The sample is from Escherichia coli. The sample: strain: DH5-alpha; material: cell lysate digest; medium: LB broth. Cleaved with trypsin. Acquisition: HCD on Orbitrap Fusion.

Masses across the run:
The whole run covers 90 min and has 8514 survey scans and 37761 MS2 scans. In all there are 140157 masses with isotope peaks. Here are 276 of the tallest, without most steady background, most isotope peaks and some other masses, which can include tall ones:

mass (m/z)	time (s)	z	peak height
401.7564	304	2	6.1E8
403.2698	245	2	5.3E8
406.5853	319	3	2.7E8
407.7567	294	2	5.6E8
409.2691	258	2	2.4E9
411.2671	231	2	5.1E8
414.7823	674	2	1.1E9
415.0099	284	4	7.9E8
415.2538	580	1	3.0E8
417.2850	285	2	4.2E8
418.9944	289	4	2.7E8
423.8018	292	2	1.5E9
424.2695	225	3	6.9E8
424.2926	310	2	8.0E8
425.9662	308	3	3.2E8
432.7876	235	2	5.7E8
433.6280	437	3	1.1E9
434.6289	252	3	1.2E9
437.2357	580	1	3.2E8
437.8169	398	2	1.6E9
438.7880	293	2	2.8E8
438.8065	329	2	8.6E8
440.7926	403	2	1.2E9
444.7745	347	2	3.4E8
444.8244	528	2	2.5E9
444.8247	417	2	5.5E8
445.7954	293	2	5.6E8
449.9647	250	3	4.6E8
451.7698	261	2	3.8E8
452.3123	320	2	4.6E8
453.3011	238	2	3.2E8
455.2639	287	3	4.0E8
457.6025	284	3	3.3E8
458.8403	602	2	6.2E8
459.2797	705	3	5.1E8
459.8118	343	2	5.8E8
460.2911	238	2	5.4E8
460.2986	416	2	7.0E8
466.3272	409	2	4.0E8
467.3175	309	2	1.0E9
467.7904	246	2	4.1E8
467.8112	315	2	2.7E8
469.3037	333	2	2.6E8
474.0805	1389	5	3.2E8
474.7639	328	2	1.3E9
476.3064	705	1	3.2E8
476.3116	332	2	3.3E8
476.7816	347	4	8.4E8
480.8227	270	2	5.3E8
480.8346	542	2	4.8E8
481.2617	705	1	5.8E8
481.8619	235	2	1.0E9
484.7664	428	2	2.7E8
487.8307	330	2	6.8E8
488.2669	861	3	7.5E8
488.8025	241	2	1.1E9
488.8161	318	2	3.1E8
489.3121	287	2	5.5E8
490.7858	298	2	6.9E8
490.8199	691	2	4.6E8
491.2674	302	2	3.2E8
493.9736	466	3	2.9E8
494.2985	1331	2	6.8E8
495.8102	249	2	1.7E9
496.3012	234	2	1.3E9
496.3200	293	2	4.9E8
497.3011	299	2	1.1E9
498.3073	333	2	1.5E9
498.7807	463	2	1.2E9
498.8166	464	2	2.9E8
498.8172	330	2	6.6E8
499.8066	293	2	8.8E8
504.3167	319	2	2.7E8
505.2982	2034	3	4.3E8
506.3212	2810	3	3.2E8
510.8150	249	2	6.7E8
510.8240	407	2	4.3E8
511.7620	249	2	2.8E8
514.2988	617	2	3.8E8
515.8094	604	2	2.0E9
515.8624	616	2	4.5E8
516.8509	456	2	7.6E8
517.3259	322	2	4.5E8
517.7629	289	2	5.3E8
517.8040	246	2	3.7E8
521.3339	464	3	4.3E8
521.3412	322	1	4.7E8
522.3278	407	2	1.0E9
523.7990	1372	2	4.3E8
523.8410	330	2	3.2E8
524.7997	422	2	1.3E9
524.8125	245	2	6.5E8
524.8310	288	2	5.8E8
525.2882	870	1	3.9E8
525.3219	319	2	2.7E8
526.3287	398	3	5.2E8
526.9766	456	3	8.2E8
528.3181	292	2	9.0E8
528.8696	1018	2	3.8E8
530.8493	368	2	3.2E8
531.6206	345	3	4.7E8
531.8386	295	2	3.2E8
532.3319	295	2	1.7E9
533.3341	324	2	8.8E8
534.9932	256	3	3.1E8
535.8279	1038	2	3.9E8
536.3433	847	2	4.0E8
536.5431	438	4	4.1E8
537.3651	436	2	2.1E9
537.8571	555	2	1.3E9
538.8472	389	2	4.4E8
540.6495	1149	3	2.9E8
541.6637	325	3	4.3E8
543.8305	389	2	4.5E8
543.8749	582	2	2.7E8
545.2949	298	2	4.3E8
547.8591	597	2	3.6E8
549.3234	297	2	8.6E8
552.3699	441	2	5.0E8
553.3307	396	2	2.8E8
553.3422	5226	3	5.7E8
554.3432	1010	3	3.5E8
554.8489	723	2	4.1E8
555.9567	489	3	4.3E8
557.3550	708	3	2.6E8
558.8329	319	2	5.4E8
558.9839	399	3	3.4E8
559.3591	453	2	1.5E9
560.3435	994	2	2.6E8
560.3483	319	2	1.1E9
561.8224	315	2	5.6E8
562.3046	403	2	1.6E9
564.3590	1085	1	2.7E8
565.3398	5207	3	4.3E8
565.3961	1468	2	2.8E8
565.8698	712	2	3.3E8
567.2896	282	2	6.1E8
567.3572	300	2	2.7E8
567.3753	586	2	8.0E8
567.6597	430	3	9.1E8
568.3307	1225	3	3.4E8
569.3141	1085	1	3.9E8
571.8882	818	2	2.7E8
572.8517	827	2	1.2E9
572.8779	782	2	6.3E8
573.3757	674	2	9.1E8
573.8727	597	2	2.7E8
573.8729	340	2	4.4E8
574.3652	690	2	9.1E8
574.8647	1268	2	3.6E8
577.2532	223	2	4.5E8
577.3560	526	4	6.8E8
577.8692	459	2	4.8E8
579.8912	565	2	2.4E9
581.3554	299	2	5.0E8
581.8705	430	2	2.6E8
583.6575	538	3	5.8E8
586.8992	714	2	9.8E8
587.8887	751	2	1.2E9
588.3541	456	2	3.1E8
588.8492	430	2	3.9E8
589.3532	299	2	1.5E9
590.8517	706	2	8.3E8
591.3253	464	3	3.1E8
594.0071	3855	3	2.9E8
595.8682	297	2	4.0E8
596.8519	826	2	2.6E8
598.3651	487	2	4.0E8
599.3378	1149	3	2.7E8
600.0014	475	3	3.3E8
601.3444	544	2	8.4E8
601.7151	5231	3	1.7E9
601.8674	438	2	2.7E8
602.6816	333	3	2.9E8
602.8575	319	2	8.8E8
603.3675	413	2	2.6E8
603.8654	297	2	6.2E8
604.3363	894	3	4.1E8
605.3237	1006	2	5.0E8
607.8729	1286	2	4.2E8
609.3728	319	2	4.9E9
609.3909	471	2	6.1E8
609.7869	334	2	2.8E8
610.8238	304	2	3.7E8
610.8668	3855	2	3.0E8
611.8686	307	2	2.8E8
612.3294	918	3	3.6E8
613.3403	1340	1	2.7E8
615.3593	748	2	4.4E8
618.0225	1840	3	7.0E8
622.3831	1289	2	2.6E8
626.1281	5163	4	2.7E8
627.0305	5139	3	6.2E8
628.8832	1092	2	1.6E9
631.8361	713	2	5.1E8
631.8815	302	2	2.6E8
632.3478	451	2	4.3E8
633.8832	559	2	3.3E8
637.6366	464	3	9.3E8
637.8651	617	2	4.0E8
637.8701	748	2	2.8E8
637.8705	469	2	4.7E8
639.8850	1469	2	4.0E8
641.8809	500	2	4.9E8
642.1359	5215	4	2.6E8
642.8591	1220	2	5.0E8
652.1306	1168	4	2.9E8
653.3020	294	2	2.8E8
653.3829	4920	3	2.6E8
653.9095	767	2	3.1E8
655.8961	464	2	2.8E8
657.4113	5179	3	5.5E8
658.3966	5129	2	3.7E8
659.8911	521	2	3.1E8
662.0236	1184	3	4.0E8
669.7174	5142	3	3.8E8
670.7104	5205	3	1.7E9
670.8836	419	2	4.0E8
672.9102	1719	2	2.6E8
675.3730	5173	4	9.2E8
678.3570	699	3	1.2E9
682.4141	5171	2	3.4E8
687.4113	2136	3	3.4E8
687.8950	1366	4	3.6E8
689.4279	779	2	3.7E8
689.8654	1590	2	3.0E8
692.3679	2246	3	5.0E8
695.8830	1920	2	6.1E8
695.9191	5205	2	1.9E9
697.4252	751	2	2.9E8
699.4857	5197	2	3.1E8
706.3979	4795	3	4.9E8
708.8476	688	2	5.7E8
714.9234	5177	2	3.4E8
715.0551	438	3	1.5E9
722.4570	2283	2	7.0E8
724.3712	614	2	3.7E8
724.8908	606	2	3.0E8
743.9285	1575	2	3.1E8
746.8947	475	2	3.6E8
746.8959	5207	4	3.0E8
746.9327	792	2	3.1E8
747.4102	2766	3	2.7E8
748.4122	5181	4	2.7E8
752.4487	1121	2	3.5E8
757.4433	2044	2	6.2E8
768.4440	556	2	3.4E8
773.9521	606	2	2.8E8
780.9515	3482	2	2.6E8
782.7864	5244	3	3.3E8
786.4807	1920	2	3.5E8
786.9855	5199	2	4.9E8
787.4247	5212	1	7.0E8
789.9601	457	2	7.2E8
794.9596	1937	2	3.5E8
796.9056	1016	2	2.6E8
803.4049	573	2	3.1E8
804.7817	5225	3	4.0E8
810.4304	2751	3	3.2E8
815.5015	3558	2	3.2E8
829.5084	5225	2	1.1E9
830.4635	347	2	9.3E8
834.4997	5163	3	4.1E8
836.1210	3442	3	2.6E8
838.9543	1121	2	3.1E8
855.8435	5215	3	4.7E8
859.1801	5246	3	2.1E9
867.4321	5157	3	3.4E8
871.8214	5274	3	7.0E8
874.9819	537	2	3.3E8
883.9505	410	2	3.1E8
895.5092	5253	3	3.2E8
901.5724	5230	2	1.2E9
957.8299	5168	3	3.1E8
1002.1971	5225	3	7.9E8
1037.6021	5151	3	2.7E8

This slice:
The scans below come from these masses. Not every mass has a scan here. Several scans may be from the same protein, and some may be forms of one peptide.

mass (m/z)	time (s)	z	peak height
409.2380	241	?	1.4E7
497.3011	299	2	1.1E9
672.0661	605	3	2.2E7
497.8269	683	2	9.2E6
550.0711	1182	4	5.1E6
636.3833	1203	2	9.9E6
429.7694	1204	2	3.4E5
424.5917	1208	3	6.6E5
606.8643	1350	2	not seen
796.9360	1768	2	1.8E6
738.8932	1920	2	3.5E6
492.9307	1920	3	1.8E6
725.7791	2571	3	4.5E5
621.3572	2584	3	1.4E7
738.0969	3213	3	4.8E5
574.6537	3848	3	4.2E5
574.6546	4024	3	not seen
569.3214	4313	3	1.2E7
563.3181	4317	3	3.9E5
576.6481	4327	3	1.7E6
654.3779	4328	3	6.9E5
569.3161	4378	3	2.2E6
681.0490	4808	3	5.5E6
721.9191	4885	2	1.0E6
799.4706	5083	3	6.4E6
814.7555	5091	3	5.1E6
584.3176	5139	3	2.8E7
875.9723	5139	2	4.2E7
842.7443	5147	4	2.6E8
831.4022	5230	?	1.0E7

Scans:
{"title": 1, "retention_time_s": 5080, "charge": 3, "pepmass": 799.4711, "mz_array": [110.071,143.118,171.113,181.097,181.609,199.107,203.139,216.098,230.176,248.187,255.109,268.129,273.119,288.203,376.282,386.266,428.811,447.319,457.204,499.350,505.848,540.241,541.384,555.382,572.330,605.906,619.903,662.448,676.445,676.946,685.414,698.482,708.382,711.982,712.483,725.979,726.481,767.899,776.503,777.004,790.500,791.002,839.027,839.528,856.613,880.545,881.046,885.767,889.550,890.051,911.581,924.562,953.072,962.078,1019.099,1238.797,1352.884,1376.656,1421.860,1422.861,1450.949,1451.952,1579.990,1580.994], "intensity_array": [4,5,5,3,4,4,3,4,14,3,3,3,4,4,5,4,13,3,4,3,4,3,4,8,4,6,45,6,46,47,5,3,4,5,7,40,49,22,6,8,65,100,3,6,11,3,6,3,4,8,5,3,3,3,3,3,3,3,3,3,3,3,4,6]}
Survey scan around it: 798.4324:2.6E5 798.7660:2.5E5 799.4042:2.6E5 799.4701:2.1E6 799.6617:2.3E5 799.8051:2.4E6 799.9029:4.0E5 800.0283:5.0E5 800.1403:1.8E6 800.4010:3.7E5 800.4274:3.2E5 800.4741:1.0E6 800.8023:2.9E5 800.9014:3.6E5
Candidate: (tmt)-GVLK(tmt)PGVELVEPTSGNTGIA
Certainty: 99%
Other possibilities: none
From: Cysteine synthase A (cysK, P0ABK6)
Annotation: 143.118 internal GI-CO, 171.113 internal GI, 181.097 internal PT-H2O, 199.107 internal PT, 203.139 y2, 216.098 internal NT, 255.109 internal GNT-H2O, 273.119 internal GNT, 386.266 b2, 428.811 b4 2+, 499.350 b3, 505.848 b6 2+, 555.382 b7 2+, 619.903 b8 2+, 676.445 b9 2+, 676.946 b9 2+ isotope, 725.979 b10 2+, 726.481 b10 2+ isotope, 790.500 b11 2+, 791.002 b11 2+ isotope, 839.027 b12 2+, 839.528 b12 2+ isotope, 856.613 b4, 880.545 b13-H2O 2+, 881.046 b13-NH3 2+, 889.550 b13 2+, 890.051 b13 2+ isotope, 924.562 b14-NH3 2+, 953.072 b15-NH3 2+, 1238.797 b8, 1450.949 b10, 1451.952 b10 isotope, 1579.990 b11, 1580.994 b11 isotope

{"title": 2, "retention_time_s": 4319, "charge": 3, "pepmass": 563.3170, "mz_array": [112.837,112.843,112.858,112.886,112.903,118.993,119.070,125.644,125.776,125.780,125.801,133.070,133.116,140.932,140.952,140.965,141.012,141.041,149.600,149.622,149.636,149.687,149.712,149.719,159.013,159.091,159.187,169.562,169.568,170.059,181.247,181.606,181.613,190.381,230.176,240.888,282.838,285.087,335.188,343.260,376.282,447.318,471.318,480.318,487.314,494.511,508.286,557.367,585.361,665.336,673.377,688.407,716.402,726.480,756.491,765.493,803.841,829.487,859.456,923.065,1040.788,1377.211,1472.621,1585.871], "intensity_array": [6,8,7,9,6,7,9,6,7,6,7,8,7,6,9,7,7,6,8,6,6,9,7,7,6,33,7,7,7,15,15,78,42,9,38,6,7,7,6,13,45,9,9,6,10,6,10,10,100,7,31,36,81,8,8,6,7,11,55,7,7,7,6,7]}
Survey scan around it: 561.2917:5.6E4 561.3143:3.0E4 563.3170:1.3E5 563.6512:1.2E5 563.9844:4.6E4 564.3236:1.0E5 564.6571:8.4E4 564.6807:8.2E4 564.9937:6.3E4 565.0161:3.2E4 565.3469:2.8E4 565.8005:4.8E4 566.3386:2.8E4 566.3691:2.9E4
Candidate: (tmt)-IGANMIWDAE(-h2o)K(tmt)
Certainty: 50%
Other possibilities: (tmt)-IGANMIWD(-h2o)AEK(tmt) [40%]
From: Cysteine synthase A (cysK, P0ABK6)
Annotation (top candidate): 159.091 imm(W), 343.260 b1, 376.282 y1, 471.318 b3, 487.314 y2, 557.367 a4, 585.361 b4, 673.377 y4, 688.407 a5, 716.402 b5, 829.487 b6, 859.456 y5

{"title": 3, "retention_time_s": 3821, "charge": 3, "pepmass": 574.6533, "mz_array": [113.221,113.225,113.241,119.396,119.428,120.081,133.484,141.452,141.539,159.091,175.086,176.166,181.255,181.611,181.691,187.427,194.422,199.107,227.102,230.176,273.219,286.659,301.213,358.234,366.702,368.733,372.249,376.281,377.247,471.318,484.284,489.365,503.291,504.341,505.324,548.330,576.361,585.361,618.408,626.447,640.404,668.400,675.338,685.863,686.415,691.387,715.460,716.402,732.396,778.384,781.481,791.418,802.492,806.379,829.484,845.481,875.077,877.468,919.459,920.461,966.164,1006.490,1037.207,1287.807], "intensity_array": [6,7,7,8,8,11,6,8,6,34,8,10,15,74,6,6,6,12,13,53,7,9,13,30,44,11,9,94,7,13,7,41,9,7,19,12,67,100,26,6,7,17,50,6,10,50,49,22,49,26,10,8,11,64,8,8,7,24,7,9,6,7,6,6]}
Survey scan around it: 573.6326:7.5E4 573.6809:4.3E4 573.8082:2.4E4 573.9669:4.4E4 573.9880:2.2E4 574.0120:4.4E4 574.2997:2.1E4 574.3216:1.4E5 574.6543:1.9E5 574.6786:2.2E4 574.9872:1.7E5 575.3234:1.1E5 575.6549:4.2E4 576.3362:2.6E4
Candidate: (tmt)-IGANM(ox)IWDAEK(tmt)
Certainty: 99%
Other possibilities: none
From: Cysteine synthase A (cysK, P0ABK6)
Annotation: 159.091 imm(W), 376.281 y1, 471.318 b3, 505.324 y2, 576.361 y3, 585.361 b4, 668.400 b5-CH4SO, 691.387 y4, 732.396 b5, 781.481 b6-CH4SO, 845.481 b6, 877.468 y5

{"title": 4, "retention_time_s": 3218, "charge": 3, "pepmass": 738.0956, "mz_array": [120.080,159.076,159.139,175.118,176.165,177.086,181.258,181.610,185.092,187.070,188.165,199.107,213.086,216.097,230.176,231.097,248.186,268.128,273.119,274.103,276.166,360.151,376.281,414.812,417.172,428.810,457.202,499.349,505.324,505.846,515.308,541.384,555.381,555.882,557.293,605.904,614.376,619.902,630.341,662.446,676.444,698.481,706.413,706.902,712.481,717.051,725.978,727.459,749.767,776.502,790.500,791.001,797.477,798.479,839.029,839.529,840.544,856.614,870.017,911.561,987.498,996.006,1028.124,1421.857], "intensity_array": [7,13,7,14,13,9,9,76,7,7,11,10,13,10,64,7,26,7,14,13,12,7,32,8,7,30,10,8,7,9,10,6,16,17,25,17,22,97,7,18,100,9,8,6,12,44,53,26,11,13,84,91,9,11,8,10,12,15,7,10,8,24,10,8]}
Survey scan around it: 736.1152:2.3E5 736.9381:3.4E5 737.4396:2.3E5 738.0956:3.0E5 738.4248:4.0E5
Relative to scan 1, this peptide measures about 184.13 Da lighter. Shared peaks include that scan's b4 2+, b6 2+, b7 2+, b8 2+, b9 2+, b10 2+, b11 2+ and b12 2+.
Candidate: (tmt)-GVLK(tmt)PGVELVEPTSGNTG
Certainty: 99%
Other possibilities: none
From: Cysteine synthase A (cysK, P0ABK6)
Annotation: 159.076 y2-H2O, 177.086 y2, 273.119 y3-H2O, 274.103 y3-NH3, 417.172 y5-H2O, 428.810 b4 2+, 499.349 b3, 505.846 b6 2+, 555.381 b7 2+, 555.882 b7 2+ isotope, 619.902 b8 2+, 676.444 b9 2+, 725.978 b10 2+, 790.500 b11 2+, 791.001 b11 2+ isotope, 839.029 b12 2+, 839.529 b12 2+ isotope, 856.614 b4

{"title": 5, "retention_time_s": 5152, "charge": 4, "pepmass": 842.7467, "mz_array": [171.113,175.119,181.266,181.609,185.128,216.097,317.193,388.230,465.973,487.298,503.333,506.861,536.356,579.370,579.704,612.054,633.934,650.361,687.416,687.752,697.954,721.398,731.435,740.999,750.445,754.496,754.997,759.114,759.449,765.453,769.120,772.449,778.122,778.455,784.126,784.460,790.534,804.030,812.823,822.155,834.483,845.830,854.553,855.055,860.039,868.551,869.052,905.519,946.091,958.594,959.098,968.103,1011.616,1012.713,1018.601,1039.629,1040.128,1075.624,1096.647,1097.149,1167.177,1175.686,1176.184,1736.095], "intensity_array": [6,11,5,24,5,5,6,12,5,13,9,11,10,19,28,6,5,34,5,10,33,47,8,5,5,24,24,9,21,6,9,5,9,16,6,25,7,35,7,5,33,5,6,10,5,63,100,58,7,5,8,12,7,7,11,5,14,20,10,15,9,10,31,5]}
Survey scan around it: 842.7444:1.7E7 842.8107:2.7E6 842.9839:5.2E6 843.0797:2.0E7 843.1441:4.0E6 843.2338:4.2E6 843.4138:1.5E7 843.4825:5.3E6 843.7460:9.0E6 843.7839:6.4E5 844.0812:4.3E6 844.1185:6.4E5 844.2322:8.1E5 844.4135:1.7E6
Candidate: (tmt)-RGVLK(tmt)PGVELVEPTSGNTGIALAYVAAAR
Certainty: 99%
Other possibilities: none
From: Cysteine synthase A (cysK, P0ABK6)
Annotation: 171.113 internal GI, 175.119 y1, 185.128 internal IA, 216.097 internal NT, 317.193 y3, 388.230 y4, 487.298 y5, 503.333 b10 3+, 506.861 b5 2+, 536.356 b11 3+, 579.370 b12 3+, 579.704 b12 3+ isotope, 650.361 y6, 697.954 b9 2+, 721.398 y7, 731.435 b17 3+, 754.496 b10 2+, 754.997 b10 2+ isotope, 784.126 b19 3+, 804.030 b11 2+, 834.483 y8, 860.039 b12-NH3 2+, 868.551 b12 2+, 869.052 b12 2+ isotope, 905.519 y9, 958.594 b14-H2O 2+, 959.098 b14-NH3 2+, 1012.713 b5, 1018.601 y10, 1039.629 b16 2+, 1075.624 y11, 1096.647 b17 2+, 1097.149 b17 2+ isotope, 1167.177 b19-NH3 2+, 1175.686 b19 2+, 1736.095 b12

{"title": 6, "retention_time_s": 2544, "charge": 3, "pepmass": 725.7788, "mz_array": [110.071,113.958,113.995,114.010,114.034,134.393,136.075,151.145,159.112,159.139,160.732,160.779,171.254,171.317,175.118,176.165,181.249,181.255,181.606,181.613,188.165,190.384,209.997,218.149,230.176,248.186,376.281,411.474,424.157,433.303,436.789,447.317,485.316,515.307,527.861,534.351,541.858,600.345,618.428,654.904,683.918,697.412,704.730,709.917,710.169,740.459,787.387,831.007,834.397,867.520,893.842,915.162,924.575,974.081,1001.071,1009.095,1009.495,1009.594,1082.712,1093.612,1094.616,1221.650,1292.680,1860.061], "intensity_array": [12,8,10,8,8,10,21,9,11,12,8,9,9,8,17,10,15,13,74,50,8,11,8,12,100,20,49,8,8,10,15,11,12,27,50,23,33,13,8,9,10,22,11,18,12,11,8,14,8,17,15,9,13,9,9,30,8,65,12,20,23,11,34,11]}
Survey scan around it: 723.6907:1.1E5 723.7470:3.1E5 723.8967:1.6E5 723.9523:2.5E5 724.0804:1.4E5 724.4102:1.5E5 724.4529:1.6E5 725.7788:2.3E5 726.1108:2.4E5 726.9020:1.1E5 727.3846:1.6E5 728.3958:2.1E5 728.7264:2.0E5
Candidate: (tmt)-GIDK(tmt)PIPEGLYSAK(tmt)
Certainty: 99%
Other possibilities: none
From: High-affinity gluconate transporter (gntT, P39835)
Annotation: 136.075 imm(Y), 376.281 y1, 436.789 b4 2+, 447.317 y2, 485.316 b5 2+, 515.307 b3, 534.351 y3, 541.858 b6 2+, 654.904 b8 2+, 697.412 y4, 831.007 y11 2+, 867.520 y6, 1082.712 b6, 1093.612 y8, 1094.616 y8 isotope

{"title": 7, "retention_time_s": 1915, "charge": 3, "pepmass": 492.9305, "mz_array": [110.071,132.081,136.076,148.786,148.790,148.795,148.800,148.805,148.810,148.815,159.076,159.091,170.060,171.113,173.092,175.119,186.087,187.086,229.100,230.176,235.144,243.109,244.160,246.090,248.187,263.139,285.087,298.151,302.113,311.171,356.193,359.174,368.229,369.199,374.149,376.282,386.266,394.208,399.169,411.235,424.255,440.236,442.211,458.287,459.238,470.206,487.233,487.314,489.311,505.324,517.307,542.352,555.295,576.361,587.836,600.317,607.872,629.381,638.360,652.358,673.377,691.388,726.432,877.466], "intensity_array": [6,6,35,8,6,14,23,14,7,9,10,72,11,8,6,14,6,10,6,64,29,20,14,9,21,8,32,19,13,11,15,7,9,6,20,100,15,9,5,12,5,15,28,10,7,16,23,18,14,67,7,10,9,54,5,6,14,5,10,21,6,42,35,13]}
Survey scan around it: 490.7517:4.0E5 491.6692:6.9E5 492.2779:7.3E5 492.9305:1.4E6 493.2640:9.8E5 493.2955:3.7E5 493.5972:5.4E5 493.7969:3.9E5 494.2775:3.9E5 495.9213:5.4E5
Compared with scan 3, the neutral mass is about 245.17 Da lighter. Recurring here: that scan's y1, y2, y3, y4 and y5. Moved by the same mass: that scan's b5 to 487.233, b6 to 600.317.
Candidate: IGANMIWDAEK(tmt)
Certainty: 99%
Other possibilities: none
From: Cysteine synthase A (cysK, P0ABK6)
Annotation: 159.091 imm(W), 171.113 b2, 243.109 internal GAN, 244.160 y2-H2O 2+, 356.193 b4, 359.174 internal NMI, 374.149 internal GANM, 376.282 y1, 459.238 a5, 470.206 b5-NH3, 487.233 b5, 487.314 y2-H2O, 505.324 y2, 576.361 y3, 600.317 b6, 673.377 y4-H2O, 691.388 y4, 877.466 y5

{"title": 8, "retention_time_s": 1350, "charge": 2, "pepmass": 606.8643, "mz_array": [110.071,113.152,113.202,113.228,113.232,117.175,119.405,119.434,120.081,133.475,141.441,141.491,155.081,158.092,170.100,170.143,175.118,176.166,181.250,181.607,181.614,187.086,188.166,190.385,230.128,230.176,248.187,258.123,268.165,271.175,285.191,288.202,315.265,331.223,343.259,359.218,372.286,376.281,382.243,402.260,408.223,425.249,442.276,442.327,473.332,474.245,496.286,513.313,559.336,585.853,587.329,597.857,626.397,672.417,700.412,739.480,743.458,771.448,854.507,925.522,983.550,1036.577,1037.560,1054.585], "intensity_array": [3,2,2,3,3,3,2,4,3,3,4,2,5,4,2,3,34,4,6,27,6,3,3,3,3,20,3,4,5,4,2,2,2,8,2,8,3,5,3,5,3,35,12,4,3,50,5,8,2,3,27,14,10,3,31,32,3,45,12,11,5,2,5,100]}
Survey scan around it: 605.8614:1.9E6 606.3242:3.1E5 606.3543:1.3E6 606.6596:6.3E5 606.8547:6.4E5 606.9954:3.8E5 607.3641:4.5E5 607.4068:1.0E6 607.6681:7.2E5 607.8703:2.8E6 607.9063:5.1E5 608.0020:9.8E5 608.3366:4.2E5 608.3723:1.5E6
Candidate: (tmt)-EDILAPGLR
Certainty: 99%
Other possibilities: none
From: G/U mismatch-specific DNA glycosylase (mug, P0A9H1)
Annotation: 155.081 internal PG, 158.092 y1-NH3, 175.118 y1, 268.165 internal PGL, 271.175 y2-NH3, 288.202 y2, 425.249 y4-NH3, 442.276 y4, 496.286 y5-NH3, 513.313 y5, 597.857 prec-H2O 2+, 626.397 y6, 700.412 b4, 739.480 y7, 771.448 b5, 854.507 y8, 925.522 b7

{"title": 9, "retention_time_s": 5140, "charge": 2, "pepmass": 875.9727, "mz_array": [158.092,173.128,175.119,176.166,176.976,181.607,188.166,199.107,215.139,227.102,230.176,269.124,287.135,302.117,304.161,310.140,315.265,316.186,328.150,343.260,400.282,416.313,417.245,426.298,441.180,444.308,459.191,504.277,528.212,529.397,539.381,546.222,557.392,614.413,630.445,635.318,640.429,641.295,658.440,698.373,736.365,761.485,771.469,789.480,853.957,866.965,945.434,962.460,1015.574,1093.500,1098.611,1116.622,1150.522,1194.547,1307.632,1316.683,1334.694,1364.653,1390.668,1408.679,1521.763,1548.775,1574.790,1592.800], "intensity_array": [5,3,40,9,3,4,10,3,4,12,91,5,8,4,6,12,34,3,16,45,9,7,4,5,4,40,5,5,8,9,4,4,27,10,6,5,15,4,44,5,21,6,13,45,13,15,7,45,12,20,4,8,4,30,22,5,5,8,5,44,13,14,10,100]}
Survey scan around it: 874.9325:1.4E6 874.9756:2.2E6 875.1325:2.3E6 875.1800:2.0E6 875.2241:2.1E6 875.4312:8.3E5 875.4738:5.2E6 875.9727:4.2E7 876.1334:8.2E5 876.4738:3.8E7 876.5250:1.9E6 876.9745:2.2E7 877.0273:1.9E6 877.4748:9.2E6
Candidate: (tmt)-LTLTMPETMSIER
Certainty: 99%
Other possibilities: none
From: Cysteine synthase A (cysK, P0ABK6)
Annotation: 158.092 y1-NH3, 175.119 y1, 199.107 internal PE-CO, 215.139 internal TL, 227.102 internal PE, 287.135 y2-NH3, 304.161 y2, 310.140 internal PET-H2O, 316.186 internal TLT, 328.150 internal PET, 417.245 y3, 459.191 internal TMPE, 504.277 y4, 546.222 internal PETMS, 635.318 y5, 640.429 b4-H2O, 658.440 b4, 736.365 y6, 771.469 b5-H2O, 789.480 b5, 866.965 prec-H2O 2+, 945.434 y8-NH3, 962.460 y8, 1015.574 b7, 1093.500 y9, 1098.611 b8-H2O, 1116.622 b8, 1194.547 y10, 1307.632 y11, 1316.683 b10-H2O, 1334.694 b10, 1390.668 y12-H2O, 1408.679 y12

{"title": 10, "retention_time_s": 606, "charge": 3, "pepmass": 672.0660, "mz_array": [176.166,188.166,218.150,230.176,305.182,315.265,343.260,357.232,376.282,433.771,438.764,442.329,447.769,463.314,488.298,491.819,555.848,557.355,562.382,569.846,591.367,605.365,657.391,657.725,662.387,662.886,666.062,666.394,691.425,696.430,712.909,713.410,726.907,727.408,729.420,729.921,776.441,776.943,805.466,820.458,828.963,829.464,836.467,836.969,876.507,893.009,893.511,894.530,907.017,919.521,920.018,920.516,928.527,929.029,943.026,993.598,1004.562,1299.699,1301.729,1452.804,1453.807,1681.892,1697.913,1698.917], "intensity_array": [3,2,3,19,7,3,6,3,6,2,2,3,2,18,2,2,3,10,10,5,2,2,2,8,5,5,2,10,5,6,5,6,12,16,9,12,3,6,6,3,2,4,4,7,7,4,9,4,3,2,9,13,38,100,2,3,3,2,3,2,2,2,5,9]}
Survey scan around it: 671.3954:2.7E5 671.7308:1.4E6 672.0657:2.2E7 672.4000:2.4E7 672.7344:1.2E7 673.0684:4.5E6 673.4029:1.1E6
Candidate: (tmt)-LVDRPTVQANEVSK(tmt)
Certainty: 99%
Other possibilities: none
From: G/U mismatch-specific DNA glycosylase (mug, P0A9H1)
Annotation: 315.265 a1, 343.260 b1, 357.232 b4 2+, 376.282 y1, 438.764 y6 2+, 442.329 b2, 447.769 b6-NH3 2+, 463.314 y2, 557.355 b3, 562.382 y3, 569.846 b8 2+, 605.365 b9 2+, 662.387 b10 2+, 662.886 b10 2+ isotope, 666.062 prec-H2O 3+, 666.394 prec-NH3 3+, 691.425 y4, 696.430 b4-NH3, 726.907 b11 2+, 727.408 b11 2+ isotope, 729.420 y11 2+, 729.921 y11 2+ isotope, 776.441 b12 2+, 805.466 y5, 836.467 y13 2+, 836.969 y13 2+ isotope, 876.507 y6, 894.530 b6-NH3, 993.598 b7-NH3, 1004.562 y7, 1301.729 y10, 1452.804 b11, 1453.807 b11 isotope

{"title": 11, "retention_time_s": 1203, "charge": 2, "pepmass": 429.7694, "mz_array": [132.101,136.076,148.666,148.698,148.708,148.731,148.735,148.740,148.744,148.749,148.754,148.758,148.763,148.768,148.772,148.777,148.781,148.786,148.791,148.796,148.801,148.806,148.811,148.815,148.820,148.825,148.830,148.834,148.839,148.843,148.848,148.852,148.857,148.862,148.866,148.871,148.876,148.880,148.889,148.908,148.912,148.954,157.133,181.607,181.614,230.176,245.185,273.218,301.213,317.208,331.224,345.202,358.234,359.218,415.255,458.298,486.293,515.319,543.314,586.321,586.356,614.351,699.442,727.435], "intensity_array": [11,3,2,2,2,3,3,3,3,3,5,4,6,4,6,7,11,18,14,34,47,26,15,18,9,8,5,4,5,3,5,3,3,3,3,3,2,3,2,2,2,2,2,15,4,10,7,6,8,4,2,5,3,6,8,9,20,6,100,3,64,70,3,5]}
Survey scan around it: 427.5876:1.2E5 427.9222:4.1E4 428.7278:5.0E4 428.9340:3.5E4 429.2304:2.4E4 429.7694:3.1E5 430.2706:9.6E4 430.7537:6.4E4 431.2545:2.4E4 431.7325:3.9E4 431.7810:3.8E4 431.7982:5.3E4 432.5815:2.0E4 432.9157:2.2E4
Candidate: (tmt)-AGGAGALL
Certainty: 99%
Other possibilities: none
From: UDP-N-acetylmuramoyl-tripeptide--D-alanyl-D-alanine ligase (murF, P11880)
Annotation: 132.101 y1, 245.185 y2, 273.218 a1, 301.213 b1, 358.234 b2, 415.255 b3, 458.298 a4, 486.293 b4, 515.319 a5, 543.314 b5, 586.356 a6, 614.351 b6, 699.442 a7, 727.435 b7

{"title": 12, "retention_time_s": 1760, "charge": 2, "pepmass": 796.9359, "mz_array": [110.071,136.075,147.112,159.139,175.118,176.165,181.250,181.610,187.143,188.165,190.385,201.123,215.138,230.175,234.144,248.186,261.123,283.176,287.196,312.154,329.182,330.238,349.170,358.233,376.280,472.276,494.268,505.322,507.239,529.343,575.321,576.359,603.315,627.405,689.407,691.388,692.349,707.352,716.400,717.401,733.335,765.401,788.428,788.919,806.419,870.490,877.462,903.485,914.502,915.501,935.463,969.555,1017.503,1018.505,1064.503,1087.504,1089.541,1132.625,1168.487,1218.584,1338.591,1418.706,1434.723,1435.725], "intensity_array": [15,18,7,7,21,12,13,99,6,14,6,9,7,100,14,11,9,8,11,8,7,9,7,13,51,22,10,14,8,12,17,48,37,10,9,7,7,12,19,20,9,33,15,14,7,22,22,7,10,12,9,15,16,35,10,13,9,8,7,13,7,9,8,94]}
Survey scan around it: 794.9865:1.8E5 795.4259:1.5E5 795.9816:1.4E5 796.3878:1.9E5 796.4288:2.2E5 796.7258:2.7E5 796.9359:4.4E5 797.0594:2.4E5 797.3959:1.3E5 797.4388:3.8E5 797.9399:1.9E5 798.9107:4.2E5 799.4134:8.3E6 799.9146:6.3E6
Relative to scan 7, this peptide measures about 116.09 Da heavier. Shared peaks include scan 7's y1, y2, y3, y4 and y5. Shifted by that mass: that scan's b2 to 287.196 (b1 here), b4 to 472.276 (b3 here), b5 to 603.315 (b4 here), b6 to 716.400 (b5 here).
Candidate: (tmt)-GANMIWDAEK(tmt)
Certainty: 99%
Other possibilities: none
From: Cysteine synthase A (cysK, P0ABK6)
Annotation: 287.196 b1, 330.238 a2, 358.233 b2, 376.280 y1, 472.276 b3, 505.322 y2, 575.321 a4, 576.359 y3, 603.315 b4, 691.388 y4, 716.400 b5, 788.428 prec-NH3 2+, 877.462 y5, 1017.503 b7

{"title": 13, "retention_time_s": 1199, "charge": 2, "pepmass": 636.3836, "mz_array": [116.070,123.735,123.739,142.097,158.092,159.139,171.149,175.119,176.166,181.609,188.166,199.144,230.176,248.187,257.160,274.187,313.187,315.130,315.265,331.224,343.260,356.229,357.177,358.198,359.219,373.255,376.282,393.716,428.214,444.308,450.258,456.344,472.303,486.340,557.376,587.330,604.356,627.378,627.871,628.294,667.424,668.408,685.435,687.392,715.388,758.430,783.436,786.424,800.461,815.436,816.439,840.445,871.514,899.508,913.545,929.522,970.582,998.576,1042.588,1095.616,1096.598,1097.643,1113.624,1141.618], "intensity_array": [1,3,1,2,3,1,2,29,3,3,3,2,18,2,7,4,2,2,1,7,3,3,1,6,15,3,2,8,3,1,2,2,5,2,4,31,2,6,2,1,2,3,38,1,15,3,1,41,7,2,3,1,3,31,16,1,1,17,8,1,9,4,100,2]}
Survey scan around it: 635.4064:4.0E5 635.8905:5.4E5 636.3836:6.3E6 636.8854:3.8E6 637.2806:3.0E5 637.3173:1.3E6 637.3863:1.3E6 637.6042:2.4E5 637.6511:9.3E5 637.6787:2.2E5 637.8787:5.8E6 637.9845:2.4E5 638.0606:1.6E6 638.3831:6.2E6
Candidate: (tmt)-ELDQALVVR
Certainty: 99%
Other possibilities: none
From: G/U mismatch-specific DNA glycosylase (mug, P0A9H1)
Annotation: 158.092 y1-NH3, 171.149 internal VV-CO, 175.119 y1, 199.144 internal VV, 257.160 y2-NH3, 274.187 y2, 313.187 internal QAL, 315.130 internal DQA, 331.224 a1, 356.229 y3-NH3, 357.177 internal LDQ, 359.219 b1, 373.255 y3, 428.214 internal LDQA, 444.308 a2, 472.303 b2, 486.340 y4, 557.376 y5, 587.330 b3, 627.378 prec-H2O 2+, 627.871 prec-NH3 2+, 668.408 y6-NH3, 685.435 y6, 687.392 a4, 715.388 b4, 758.430 a5, 783.436 y7-NH3, 786.424 b5, 800.461 y7, 871.514 a6, 899.508 b6, 913.545 y8, 970.582 a7, 998.576 b7, 1097.643 b8

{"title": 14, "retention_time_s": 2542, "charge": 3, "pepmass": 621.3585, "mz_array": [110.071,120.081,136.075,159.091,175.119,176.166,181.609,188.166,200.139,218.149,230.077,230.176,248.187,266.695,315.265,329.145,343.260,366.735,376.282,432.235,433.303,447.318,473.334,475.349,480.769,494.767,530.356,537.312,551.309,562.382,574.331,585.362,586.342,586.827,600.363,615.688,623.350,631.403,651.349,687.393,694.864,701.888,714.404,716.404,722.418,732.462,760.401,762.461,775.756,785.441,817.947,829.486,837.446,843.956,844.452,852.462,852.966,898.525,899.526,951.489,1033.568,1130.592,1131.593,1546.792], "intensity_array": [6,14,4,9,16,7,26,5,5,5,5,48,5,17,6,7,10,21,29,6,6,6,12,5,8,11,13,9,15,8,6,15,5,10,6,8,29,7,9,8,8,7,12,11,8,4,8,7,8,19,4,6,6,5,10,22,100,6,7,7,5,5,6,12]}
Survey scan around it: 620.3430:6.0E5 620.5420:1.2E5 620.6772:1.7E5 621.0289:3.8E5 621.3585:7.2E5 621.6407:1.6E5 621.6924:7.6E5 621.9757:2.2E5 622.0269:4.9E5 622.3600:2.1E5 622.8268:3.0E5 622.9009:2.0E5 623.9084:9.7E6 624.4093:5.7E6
Candidate: (tmt)-IGANMIWDAEK(tmt)R
Certainty: 99%
Other possibilities: none
From: Cysteine synthase A (cysK, P0ABK6)
Annotation: 159.091 imm(W), 175.119 y1, 266.695 y2 2+, 315.265 a1, 343.260 b1, 366.735 y4 2+, 585.362 b4, 615.688 prec-NH3 3+, 716.404 b5, 732.462 y4, 760.401 y11 2+, 829.486 b6, 1033.568 y6, 1130.592 b8, 1131.593 b8 isotope

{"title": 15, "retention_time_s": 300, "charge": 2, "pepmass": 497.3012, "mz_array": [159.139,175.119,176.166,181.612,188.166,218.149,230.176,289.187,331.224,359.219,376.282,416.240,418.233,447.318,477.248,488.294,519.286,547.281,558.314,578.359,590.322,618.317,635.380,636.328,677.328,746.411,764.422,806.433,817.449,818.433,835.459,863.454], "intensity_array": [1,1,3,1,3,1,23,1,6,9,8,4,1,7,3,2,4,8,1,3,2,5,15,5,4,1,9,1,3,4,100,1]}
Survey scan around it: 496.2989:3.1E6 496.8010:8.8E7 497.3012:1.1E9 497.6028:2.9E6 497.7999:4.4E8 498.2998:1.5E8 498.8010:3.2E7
Candidate: unassigned

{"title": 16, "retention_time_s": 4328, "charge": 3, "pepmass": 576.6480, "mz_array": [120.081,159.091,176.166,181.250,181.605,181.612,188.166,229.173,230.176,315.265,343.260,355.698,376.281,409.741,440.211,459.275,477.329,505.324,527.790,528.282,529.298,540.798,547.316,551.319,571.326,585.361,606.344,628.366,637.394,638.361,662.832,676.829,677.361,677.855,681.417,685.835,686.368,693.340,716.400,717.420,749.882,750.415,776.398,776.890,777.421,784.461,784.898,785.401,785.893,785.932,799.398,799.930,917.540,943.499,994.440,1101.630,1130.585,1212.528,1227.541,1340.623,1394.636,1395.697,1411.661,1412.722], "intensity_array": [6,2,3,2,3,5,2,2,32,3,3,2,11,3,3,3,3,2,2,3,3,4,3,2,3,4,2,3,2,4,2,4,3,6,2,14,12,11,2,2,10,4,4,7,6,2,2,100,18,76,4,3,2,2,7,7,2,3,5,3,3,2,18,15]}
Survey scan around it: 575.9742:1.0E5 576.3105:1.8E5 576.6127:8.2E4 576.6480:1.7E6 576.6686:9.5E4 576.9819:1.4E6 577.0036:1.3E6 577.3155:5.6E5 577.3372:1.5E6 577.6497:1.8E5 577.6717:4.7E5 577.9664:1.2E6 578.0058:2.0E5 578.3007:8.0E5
Candidate: (tmt)-IGANMIWDAEK(tmt), carrying a sodium ion in place of a proton (+21.982 Da) at an undetermined site
Certainty: 30%
Other possibilities: none
From: Cysteine synthase A (cysK, P0ABK6), if the peptide is right
Annotation: 159.091 imm(W), 315.265 a1, 343.260 b1, 376.281 y1, 505.324 y2, 585.361 b4, 693.340 y10 2+, 716.400 b5

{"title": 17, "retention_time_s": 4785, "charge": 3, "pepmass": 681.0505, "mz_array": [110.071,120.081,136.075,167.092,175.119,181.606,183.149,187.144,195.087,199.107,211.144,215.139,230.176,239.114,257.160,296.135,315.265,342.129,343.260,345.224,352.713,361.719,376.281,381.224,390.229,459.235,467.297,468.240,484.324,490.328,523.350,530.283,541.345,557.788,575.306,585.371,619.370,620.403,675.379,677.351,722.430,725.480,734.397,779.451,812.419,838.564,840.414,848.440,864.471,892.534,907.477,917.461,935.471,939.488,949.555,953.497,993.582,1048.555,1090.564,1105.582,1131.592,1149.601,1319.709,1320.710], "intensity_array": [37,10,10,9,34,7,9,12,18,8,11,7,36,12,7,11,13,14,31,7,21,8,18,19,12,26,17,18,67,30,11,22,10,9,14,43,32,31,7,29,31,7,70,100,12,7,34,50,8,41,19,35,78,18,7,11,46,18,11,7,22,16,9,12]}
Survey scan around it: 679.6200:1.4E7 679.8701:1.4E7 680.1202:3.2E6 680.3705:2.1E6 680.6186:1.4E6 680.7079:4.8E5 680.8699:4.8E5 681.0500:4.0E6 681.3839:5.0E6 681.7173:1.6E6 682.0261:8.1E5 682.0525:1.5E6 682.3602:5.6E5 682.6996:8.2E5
Candidate: (tmt)-IFEDNSLTIGHTPLVR
Certainty: 99%
Other possibilities: none
From: Cysteine synthase A (cysK, P0ABK6)
Annotation: 110.071 imm(H), 120.081 imm(F), 167.092 internal GH-CO, 175.119 y1, 183.149 internal PL-CO, 187.144 internal LT-CO, 195.087 internal GH, 199.107 internal TP, 211.144 internal PL, 215.139 internal LT, 239.114 internal HT, 257.160 y2-NH3, 296.135 internal GHT, 315.265 a1, 343.260 b1, 352.713 y6-H2O 2+, 361.719 y6 2+, 381.224 y7-H2O 2+, 390.229 y7 2+, 467.297 y4-NH3, 484.324 y4, 490.328 b2, 585.371 y5, 619.370 b3, 675.379 prec-NH3 3+, 722.430 y6, 734.397 b4, 779.451 y7, 848.440 b5, 892.534 y8, 907.477 a6, 917.461 b6-H2O, 935.471 b6, 993.582 y9, 1048.555 b7, 1131.592 b8-H2O, 1149.601 b8, 1319.709 b10, 1320.710 b10 isotope

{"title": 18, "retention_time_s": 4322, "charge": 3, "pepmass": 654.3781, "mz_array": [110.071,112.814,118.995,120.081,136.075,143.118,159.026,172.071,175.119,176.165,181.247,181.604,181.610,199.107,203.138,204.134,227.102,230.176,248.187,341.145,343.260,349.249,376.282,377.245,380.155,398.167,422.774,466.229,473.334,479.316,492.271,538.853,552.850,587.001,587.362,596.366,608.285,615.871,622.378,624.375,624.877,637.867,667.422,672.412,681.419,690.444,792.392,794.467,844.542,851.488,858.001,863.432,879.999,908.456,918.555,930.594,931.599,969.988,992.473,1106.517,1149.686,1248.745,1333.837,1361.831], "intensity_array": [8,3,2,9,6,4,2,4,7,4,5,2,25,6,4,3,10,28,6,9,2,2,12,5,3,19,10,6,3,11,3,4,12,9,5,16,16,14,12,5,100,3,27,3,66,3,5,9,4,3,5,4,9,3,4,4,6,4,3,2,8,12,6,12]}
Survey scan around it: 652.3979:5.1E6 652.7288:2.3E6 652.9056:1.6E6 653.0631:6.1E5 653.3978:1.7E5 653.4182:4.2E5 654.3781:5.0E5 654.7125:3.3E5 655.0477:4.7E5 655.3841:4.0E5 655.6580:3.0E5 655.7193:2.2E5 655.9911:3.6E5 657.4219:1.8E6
Candidate: (tmt)-AK(tmt)GEIFSGLPENGIA
Certainty: 99%
Other possibilities: none
From: UDP-N-acetylmuramoyl-tripeptide--D-alanyl-D-alanine ligase (murF, P11880)
Annotation: 120.081 imm(F), 172.071 internal NG, 203.138 y2, 349.249 b3-H2O 2+, 422.774 b4 2+, 479.316 b5 2+, 552.850 b6 2+, 587.362 b7-H2O 2+, 596.366 b7 2+, 615.871 b8-H2O 2+, 624.877 b8 2+, 672.412 b9-H2O 2+, 681.419 b9 2+, 794.467 b11 2+, 844.542 b4, 851.488 b12 2+, 879.999 b13 2+, 1248.745 b8, 1333.837 a9, 1361.831 b9

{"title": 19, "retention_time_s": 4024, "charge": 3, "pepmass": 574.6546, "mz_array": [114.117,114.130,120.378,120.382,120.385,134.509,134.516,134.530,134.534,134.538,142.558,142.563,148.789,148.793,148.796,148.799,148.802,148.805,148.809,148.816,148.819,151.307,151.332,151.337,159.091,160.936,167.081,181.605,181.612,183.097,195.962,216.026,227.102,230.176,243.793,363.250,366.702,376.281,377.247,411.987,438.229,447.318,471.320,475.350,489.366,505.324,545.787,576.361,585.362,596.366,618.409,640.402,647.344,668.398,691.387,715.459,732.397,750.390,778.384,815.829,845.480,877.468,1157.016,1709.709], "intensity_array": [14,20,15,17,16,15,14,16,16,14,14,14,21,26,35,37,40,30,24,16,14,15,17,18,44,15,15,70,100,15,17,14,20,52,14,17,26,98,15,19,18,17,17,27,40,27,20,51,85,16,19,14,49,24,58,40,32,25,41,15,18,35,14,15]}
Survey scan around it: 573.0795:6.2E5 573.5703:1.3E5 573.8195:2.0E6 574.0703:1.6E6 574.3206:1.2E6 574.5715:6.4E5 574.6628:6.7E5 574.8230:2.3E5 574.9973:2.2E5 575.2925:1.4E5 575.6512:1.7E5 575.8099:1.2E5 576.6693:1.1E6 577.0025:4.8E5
The same precursor as scan 3, but 3 min later. The peaks in common include scan 3's b4, b5, b6, y1, y2, y3, y4 and y5.
Candidate: (tmt)-IGANM(ox)IWDAEK(tmt)
Certainty: 99%
Other possibilities: none
From: Cysteine synthase A (cysK, P0ABK6)
Annotation: 159.091 imm(W), 376.281 y1, 471.320 b3, 505.324 y2, 576.361 y3, 585.362 b4, 668.398 b5-CH4SO, 691.387 y4, 732.397 b5, 845.480 b6, 877.468 y5

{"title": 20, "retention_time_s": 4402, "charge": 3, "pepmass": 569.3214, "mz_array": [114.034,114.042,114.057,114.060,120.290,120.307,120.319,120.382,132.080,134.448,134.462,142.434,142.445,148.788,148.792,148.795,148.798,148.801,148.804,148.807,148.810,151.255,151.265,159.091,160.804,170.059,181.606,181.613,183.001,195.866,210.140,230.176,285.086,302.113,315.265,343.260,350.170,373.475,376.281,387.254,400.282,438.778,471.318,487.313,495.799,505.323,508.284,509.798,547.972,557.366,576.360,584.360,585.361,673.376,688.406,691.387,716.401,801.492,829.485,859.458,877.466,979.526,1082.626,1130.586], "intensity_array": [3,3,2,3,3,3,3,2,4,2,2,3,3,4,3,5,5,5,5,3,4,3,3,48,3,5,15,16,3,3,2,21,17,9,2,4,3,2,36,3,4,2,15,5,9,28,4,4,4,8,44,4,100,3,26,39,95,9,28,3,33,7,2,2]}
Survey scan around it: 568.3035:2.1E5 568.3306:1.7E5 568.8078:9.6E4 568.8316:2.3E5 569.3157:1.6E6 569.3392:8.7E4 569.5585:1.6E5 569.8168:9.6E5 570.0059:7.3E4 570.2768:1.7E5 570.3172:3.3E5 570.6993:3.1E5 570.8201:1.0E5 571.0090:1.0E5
Relative to scan 7, this peptide measures about 229.17 Da heavier. The peaks in common include scan 7's y1, y2, y3, y4 and y5. Moved by the same mass: scan 7's b2 to 400.282, b4 to 585.361, b5 to 716.401, b6 to 829.485.
Candidate: (tmt)-IGANMIWDAEK(tmt)
Certainty: 99%
Other possibilities: none
From: Cysteine synthase A (cysK, P0ABK6)
Annotation: 159.091 imm(W), 315.265 a1, 343.260 b1, 376.281 y1, 400.282 b2, 471.318 b3, 487.313 y2-H2O, 505.323 y2, 557.366 a4, 576.360 y3, 585.361 b4, 673.376 y4-H2O, 688.406 a5, 691.387 y4, 716.401 b5, 801.492 a6, 829.485 b6, 859.458 y5-H2O, 877.466 y5, 1130.586 b8

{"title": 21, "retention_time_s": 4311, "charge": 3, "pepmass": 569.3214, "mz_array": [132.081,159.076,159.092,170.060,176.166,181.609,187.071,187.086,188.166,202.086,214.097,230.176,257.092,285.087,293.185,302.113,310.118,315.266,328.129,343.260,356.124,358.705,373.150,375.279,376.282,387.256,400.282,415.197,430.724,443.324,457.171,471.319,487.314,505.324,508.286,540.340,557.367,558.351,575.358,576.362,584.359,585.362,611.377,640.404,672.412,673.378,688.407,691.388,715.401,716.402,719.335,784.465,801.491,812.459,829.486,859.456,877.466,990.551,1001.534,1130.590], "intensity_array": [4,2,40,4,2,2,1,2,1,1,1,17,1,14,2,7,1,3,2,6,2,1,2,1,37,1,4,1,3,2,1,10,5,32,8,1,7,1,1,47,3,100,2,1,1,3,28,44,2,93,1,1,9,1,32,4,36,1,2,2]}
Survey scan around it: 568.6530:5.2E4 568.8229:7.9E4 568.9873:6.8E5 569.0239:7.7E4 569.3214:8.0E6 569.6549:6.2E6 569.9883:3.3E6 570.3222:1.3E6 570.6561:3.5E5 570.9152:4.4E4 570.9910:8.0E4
Same precursor as scan 20, but 2 min earlier. Recurring here: that scan's b5, b6, b8, y1, y2, y3, y4 and y5.
Candidate: (tmt)-IGANMIWDAEK(tmt)
Certainty: 99%
Other possibilities: none
From: Cysteine synthase A (cysK, P0ABK6)
Annotation: 159.076 internal DA-CO, 159.092 imm(W), 187.071 internal DA, 315.266 a1, 343.260 b1, 376.282 y1, 400.282 b2, 430.724 y5-NH3 2+, 443.324 a3, 471.319 b3, 487.314 y2-H2O, 505.324 y2, 557.367 a4, 558.351 y3-H2O, 576.362 y3, 585.362 b4, 673.378 y4-H2O, 688.407 a5, 691.388 y4, 716.402 b5, 801.491 a6, 812.459 b6-NH3, 829.486 b6, 859.456 y5-H2O, 877.466 y5, 990.551 y6, 1130.590 b8

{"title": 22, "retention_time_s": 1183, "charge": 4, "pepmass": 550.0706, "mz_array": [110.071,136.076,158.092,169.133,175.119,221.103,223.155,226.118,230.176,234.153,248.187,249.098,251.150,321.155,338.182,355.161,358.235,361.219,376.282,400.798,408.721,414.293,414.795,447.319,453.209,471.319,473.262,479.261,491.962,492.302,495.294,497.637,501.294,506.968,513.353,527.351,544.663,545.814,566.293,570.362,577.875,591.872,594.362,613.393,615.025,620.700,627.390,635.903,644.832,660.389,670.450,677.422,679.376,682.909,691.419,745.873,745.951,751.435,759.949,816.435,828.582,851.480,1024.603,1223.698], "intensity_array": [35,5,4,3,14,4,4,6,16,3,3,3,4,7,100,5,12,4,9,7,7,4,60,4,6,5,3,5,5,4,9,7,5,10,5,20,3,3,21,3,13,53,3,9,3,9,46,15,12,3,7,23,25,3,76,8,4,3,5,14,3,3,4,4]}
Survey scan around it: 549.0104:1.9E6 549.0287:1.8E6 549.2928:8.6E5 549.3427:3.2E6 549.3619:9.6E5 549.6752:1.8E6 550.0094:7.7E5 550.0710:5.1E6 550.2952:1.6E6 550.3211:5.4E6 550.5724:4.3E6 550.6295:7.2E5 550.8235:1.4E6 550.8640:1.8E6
Candidate: (tmt)-QLK(tmt)PQEAQHLLDYR
Certainty: 99%
Other possibilities: none
From: G/U mismatch-specific DNA glycosylase (mug, P0A9H1)
Annotation: 110.071 imm(H), 136.076 imm(Y), 158.092 y1-NH3, 175.119 y1, 223.155 internal HL-CO, 226.118 internal PQ, 251.150 internal HL, 321.155 y2-NH3, 338.182 y2, 355.161 internal PQE, 358.235 b1, 408.721 y6 2+, 414.795 b3 2+, 453.209 y3, 471.319 b2, 479.261 internal HLLD, 506.968 b9 3+, 527.351 b5 2+, 544.663 b10 3+, 545.814 prec-NH3 4+, 566.293 y4, 591.872 b6 2+, 620.700 b12 3+, 627.390 b7 2+, 679.376 y5, 682.909 b8-NH3 2+, 691.419 b8 2+, 751.435 b9-NH3 2+, 759.949 b9 2+, 816.435 y6, 828.582 b3

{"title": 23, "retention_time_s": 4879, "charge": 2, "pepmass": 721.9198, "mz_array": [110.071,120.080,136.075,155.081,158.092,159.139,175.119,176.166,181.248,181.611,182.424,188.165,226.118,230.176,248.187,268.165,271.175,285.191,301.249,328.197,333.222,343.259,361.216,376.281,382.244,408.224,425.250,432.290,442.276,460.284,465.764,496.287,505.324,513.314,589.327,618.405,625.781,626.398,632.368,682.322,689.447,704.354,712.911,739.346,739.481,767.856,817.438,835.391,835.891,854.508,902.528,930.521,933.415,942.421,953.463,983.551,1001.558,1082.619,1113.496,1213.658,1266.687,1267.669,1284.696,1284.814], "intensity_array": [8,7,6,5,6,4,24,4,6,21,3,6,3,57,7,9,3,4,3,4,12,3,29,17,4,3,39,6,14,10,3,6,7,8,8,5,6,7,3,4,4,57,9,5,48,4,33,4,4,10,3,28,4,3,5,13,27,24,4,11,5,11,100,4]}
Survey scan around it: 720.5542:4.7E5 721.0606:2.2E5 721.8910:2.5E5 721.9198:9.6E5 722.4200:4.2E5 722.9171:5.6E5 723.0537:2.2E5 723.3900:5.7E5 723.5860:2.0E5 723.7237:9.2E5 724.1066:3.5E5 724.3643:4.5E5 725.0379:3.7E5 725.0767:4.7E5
Against scan 8, the neutral mass is about 230.11 Da heavier. The peaks in common include that scan's y1, y4, y5, y6, y7 and y8. Moved by the same mass: that scan's b4 to 930.521 (b6 here), b5 to 1001.558 (b7 here).
Candidate: (tmt)-MVEDILAPGLR
Certainty: 99%
Other possibilities: none
From: G/U mismatch-specific DNA glycosylase (mug, P0A9H1)
Annotation: 155.081 internal PG, 158.092 y1-NH3, 175.119 y1, 226.118 internal APG, 268.165 internal PGL, 271.175 y2-NH3, 328.197 y3-NH3, 333.222 a1, 361.216 b1, 425.250 y4-NH3, 432.290 a2, 442.276 y4, 460.284 b2, 496.287 y5-NH3, 513.314 y5, 589.327 b3, 626.398 y6, 704.354 b4, 712.911 prec-H2O 2+, 739.481 y7, 817.438 b5, 854.508 y8, 902.528 a6, 930.521 b6, 983.551 y9, 1001.558 b7, 1082.619 y10

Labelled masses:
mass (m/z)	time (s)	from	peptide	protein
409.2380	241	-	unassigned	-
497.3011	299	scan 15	unassigned	-
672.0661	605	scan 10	(tmt)-LVDRPTVQANEVSK(tmt)	mug
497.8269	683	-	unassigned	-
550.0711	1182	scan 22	(tmt)-QLK(tmt)PQEAQHLLDYR	mug
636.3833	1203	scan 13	(tmt)-ELDQALVVR	mug
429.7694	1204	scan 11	(tmt)-AGGAGALL	murF
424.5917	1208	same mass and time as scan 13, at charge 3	(tmt)-ELDQALVVR	mug
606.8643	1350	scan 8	(tmt)-EDILAPGLR	mug
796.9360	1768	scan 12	(tmt)-GANMIWDAEK(tmt)	cysK
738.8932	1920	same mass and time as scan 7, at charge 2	IGANMIWDAEK(tmt)	cysK
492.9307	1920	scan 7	IGANMIWDAEK(tmt)	cysK
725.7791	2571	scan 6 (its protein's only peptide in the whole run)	(tmt)-GIDK(tmt)PIPEGLYSAK(tmt)	gntT (rests on one peptide)
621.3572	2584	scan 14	(tmt)-IGANMIWDAEK(tmt)R	cysK
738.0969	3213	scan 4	(tmt)-GVLK(tmt)PGVELVEPTSGNTG	cysK
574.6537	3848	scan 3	(tmt)-IGANM(ox)IWDAEK(tmt)	cysK
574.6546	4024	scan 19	(tmt)-IGANM(ox)IWDAEK(tmt)	cysK
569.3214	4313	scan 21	(tmt)-IGANMIWDAEK(tmt)	cysK
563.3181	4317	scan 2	(tmt)-IGANMIWDAE(-h2o)K(tmt) (site uncertain)	cysK
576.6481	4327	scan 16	(tmt)-IGANMIWDAEK(tmt) with a sodium ion in place of a proton (+21.982 Da); the site is not settled (only a guess)	cysK, if the peptide is right
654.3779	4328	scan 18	(tmt)-AK(tmt)GEIFSGLPENGIA	murF
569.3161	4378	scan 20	(tmt)-IGANMIWDAEK(tmt)	cysK
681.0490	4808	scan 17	(tmt)-IFEDNSLTIGHTPLVR	cysK
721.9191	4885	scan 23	(tmt)-MVEDILAPGLR	mug
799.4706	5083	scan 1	(tmt)-GVLK(tmt)PGVELVEPTSGNTGIA	cysK
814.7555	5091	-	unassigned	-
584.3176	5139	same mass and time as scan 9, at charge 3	(tmt)-LTLTMPETMSIER	cysK
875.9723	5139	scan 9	(tmt)-LTLTMPETMSIER	cysK
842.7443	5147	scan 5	(tmt)-RGVLK(tmt)PGVELVEPTSGNTGIALAYVAAAR	cysK
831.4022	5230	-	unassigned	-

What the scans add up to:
- Scans 1, 2, 3, 4, 5, 7, 9, 12, 14, 17, 19, 20 and 21: 8 peptides of Cysteine synthase A (cysK, P0ABK6). These scans cover residues 4-19, 45-84 and 88-100 of its 323 residues. Scan 16 may belong here too.
- Scans 8, 10, 13, 22 and 23: 5 peptides of G/U mismatch-specific DNA glycosylase (mug, P0A9H1). These scans cover residues 1-11, 50-63, 69-82 and 158-166 of its 168 residues.
- Scans 11 and 18: 2 peptides of UDP-N-acetylmuramoyl-tripeptide--D-alanyl-D-alanine ligase (murF, P11880). These scans cover residues 59-66 and 201-215 of its 452 residues.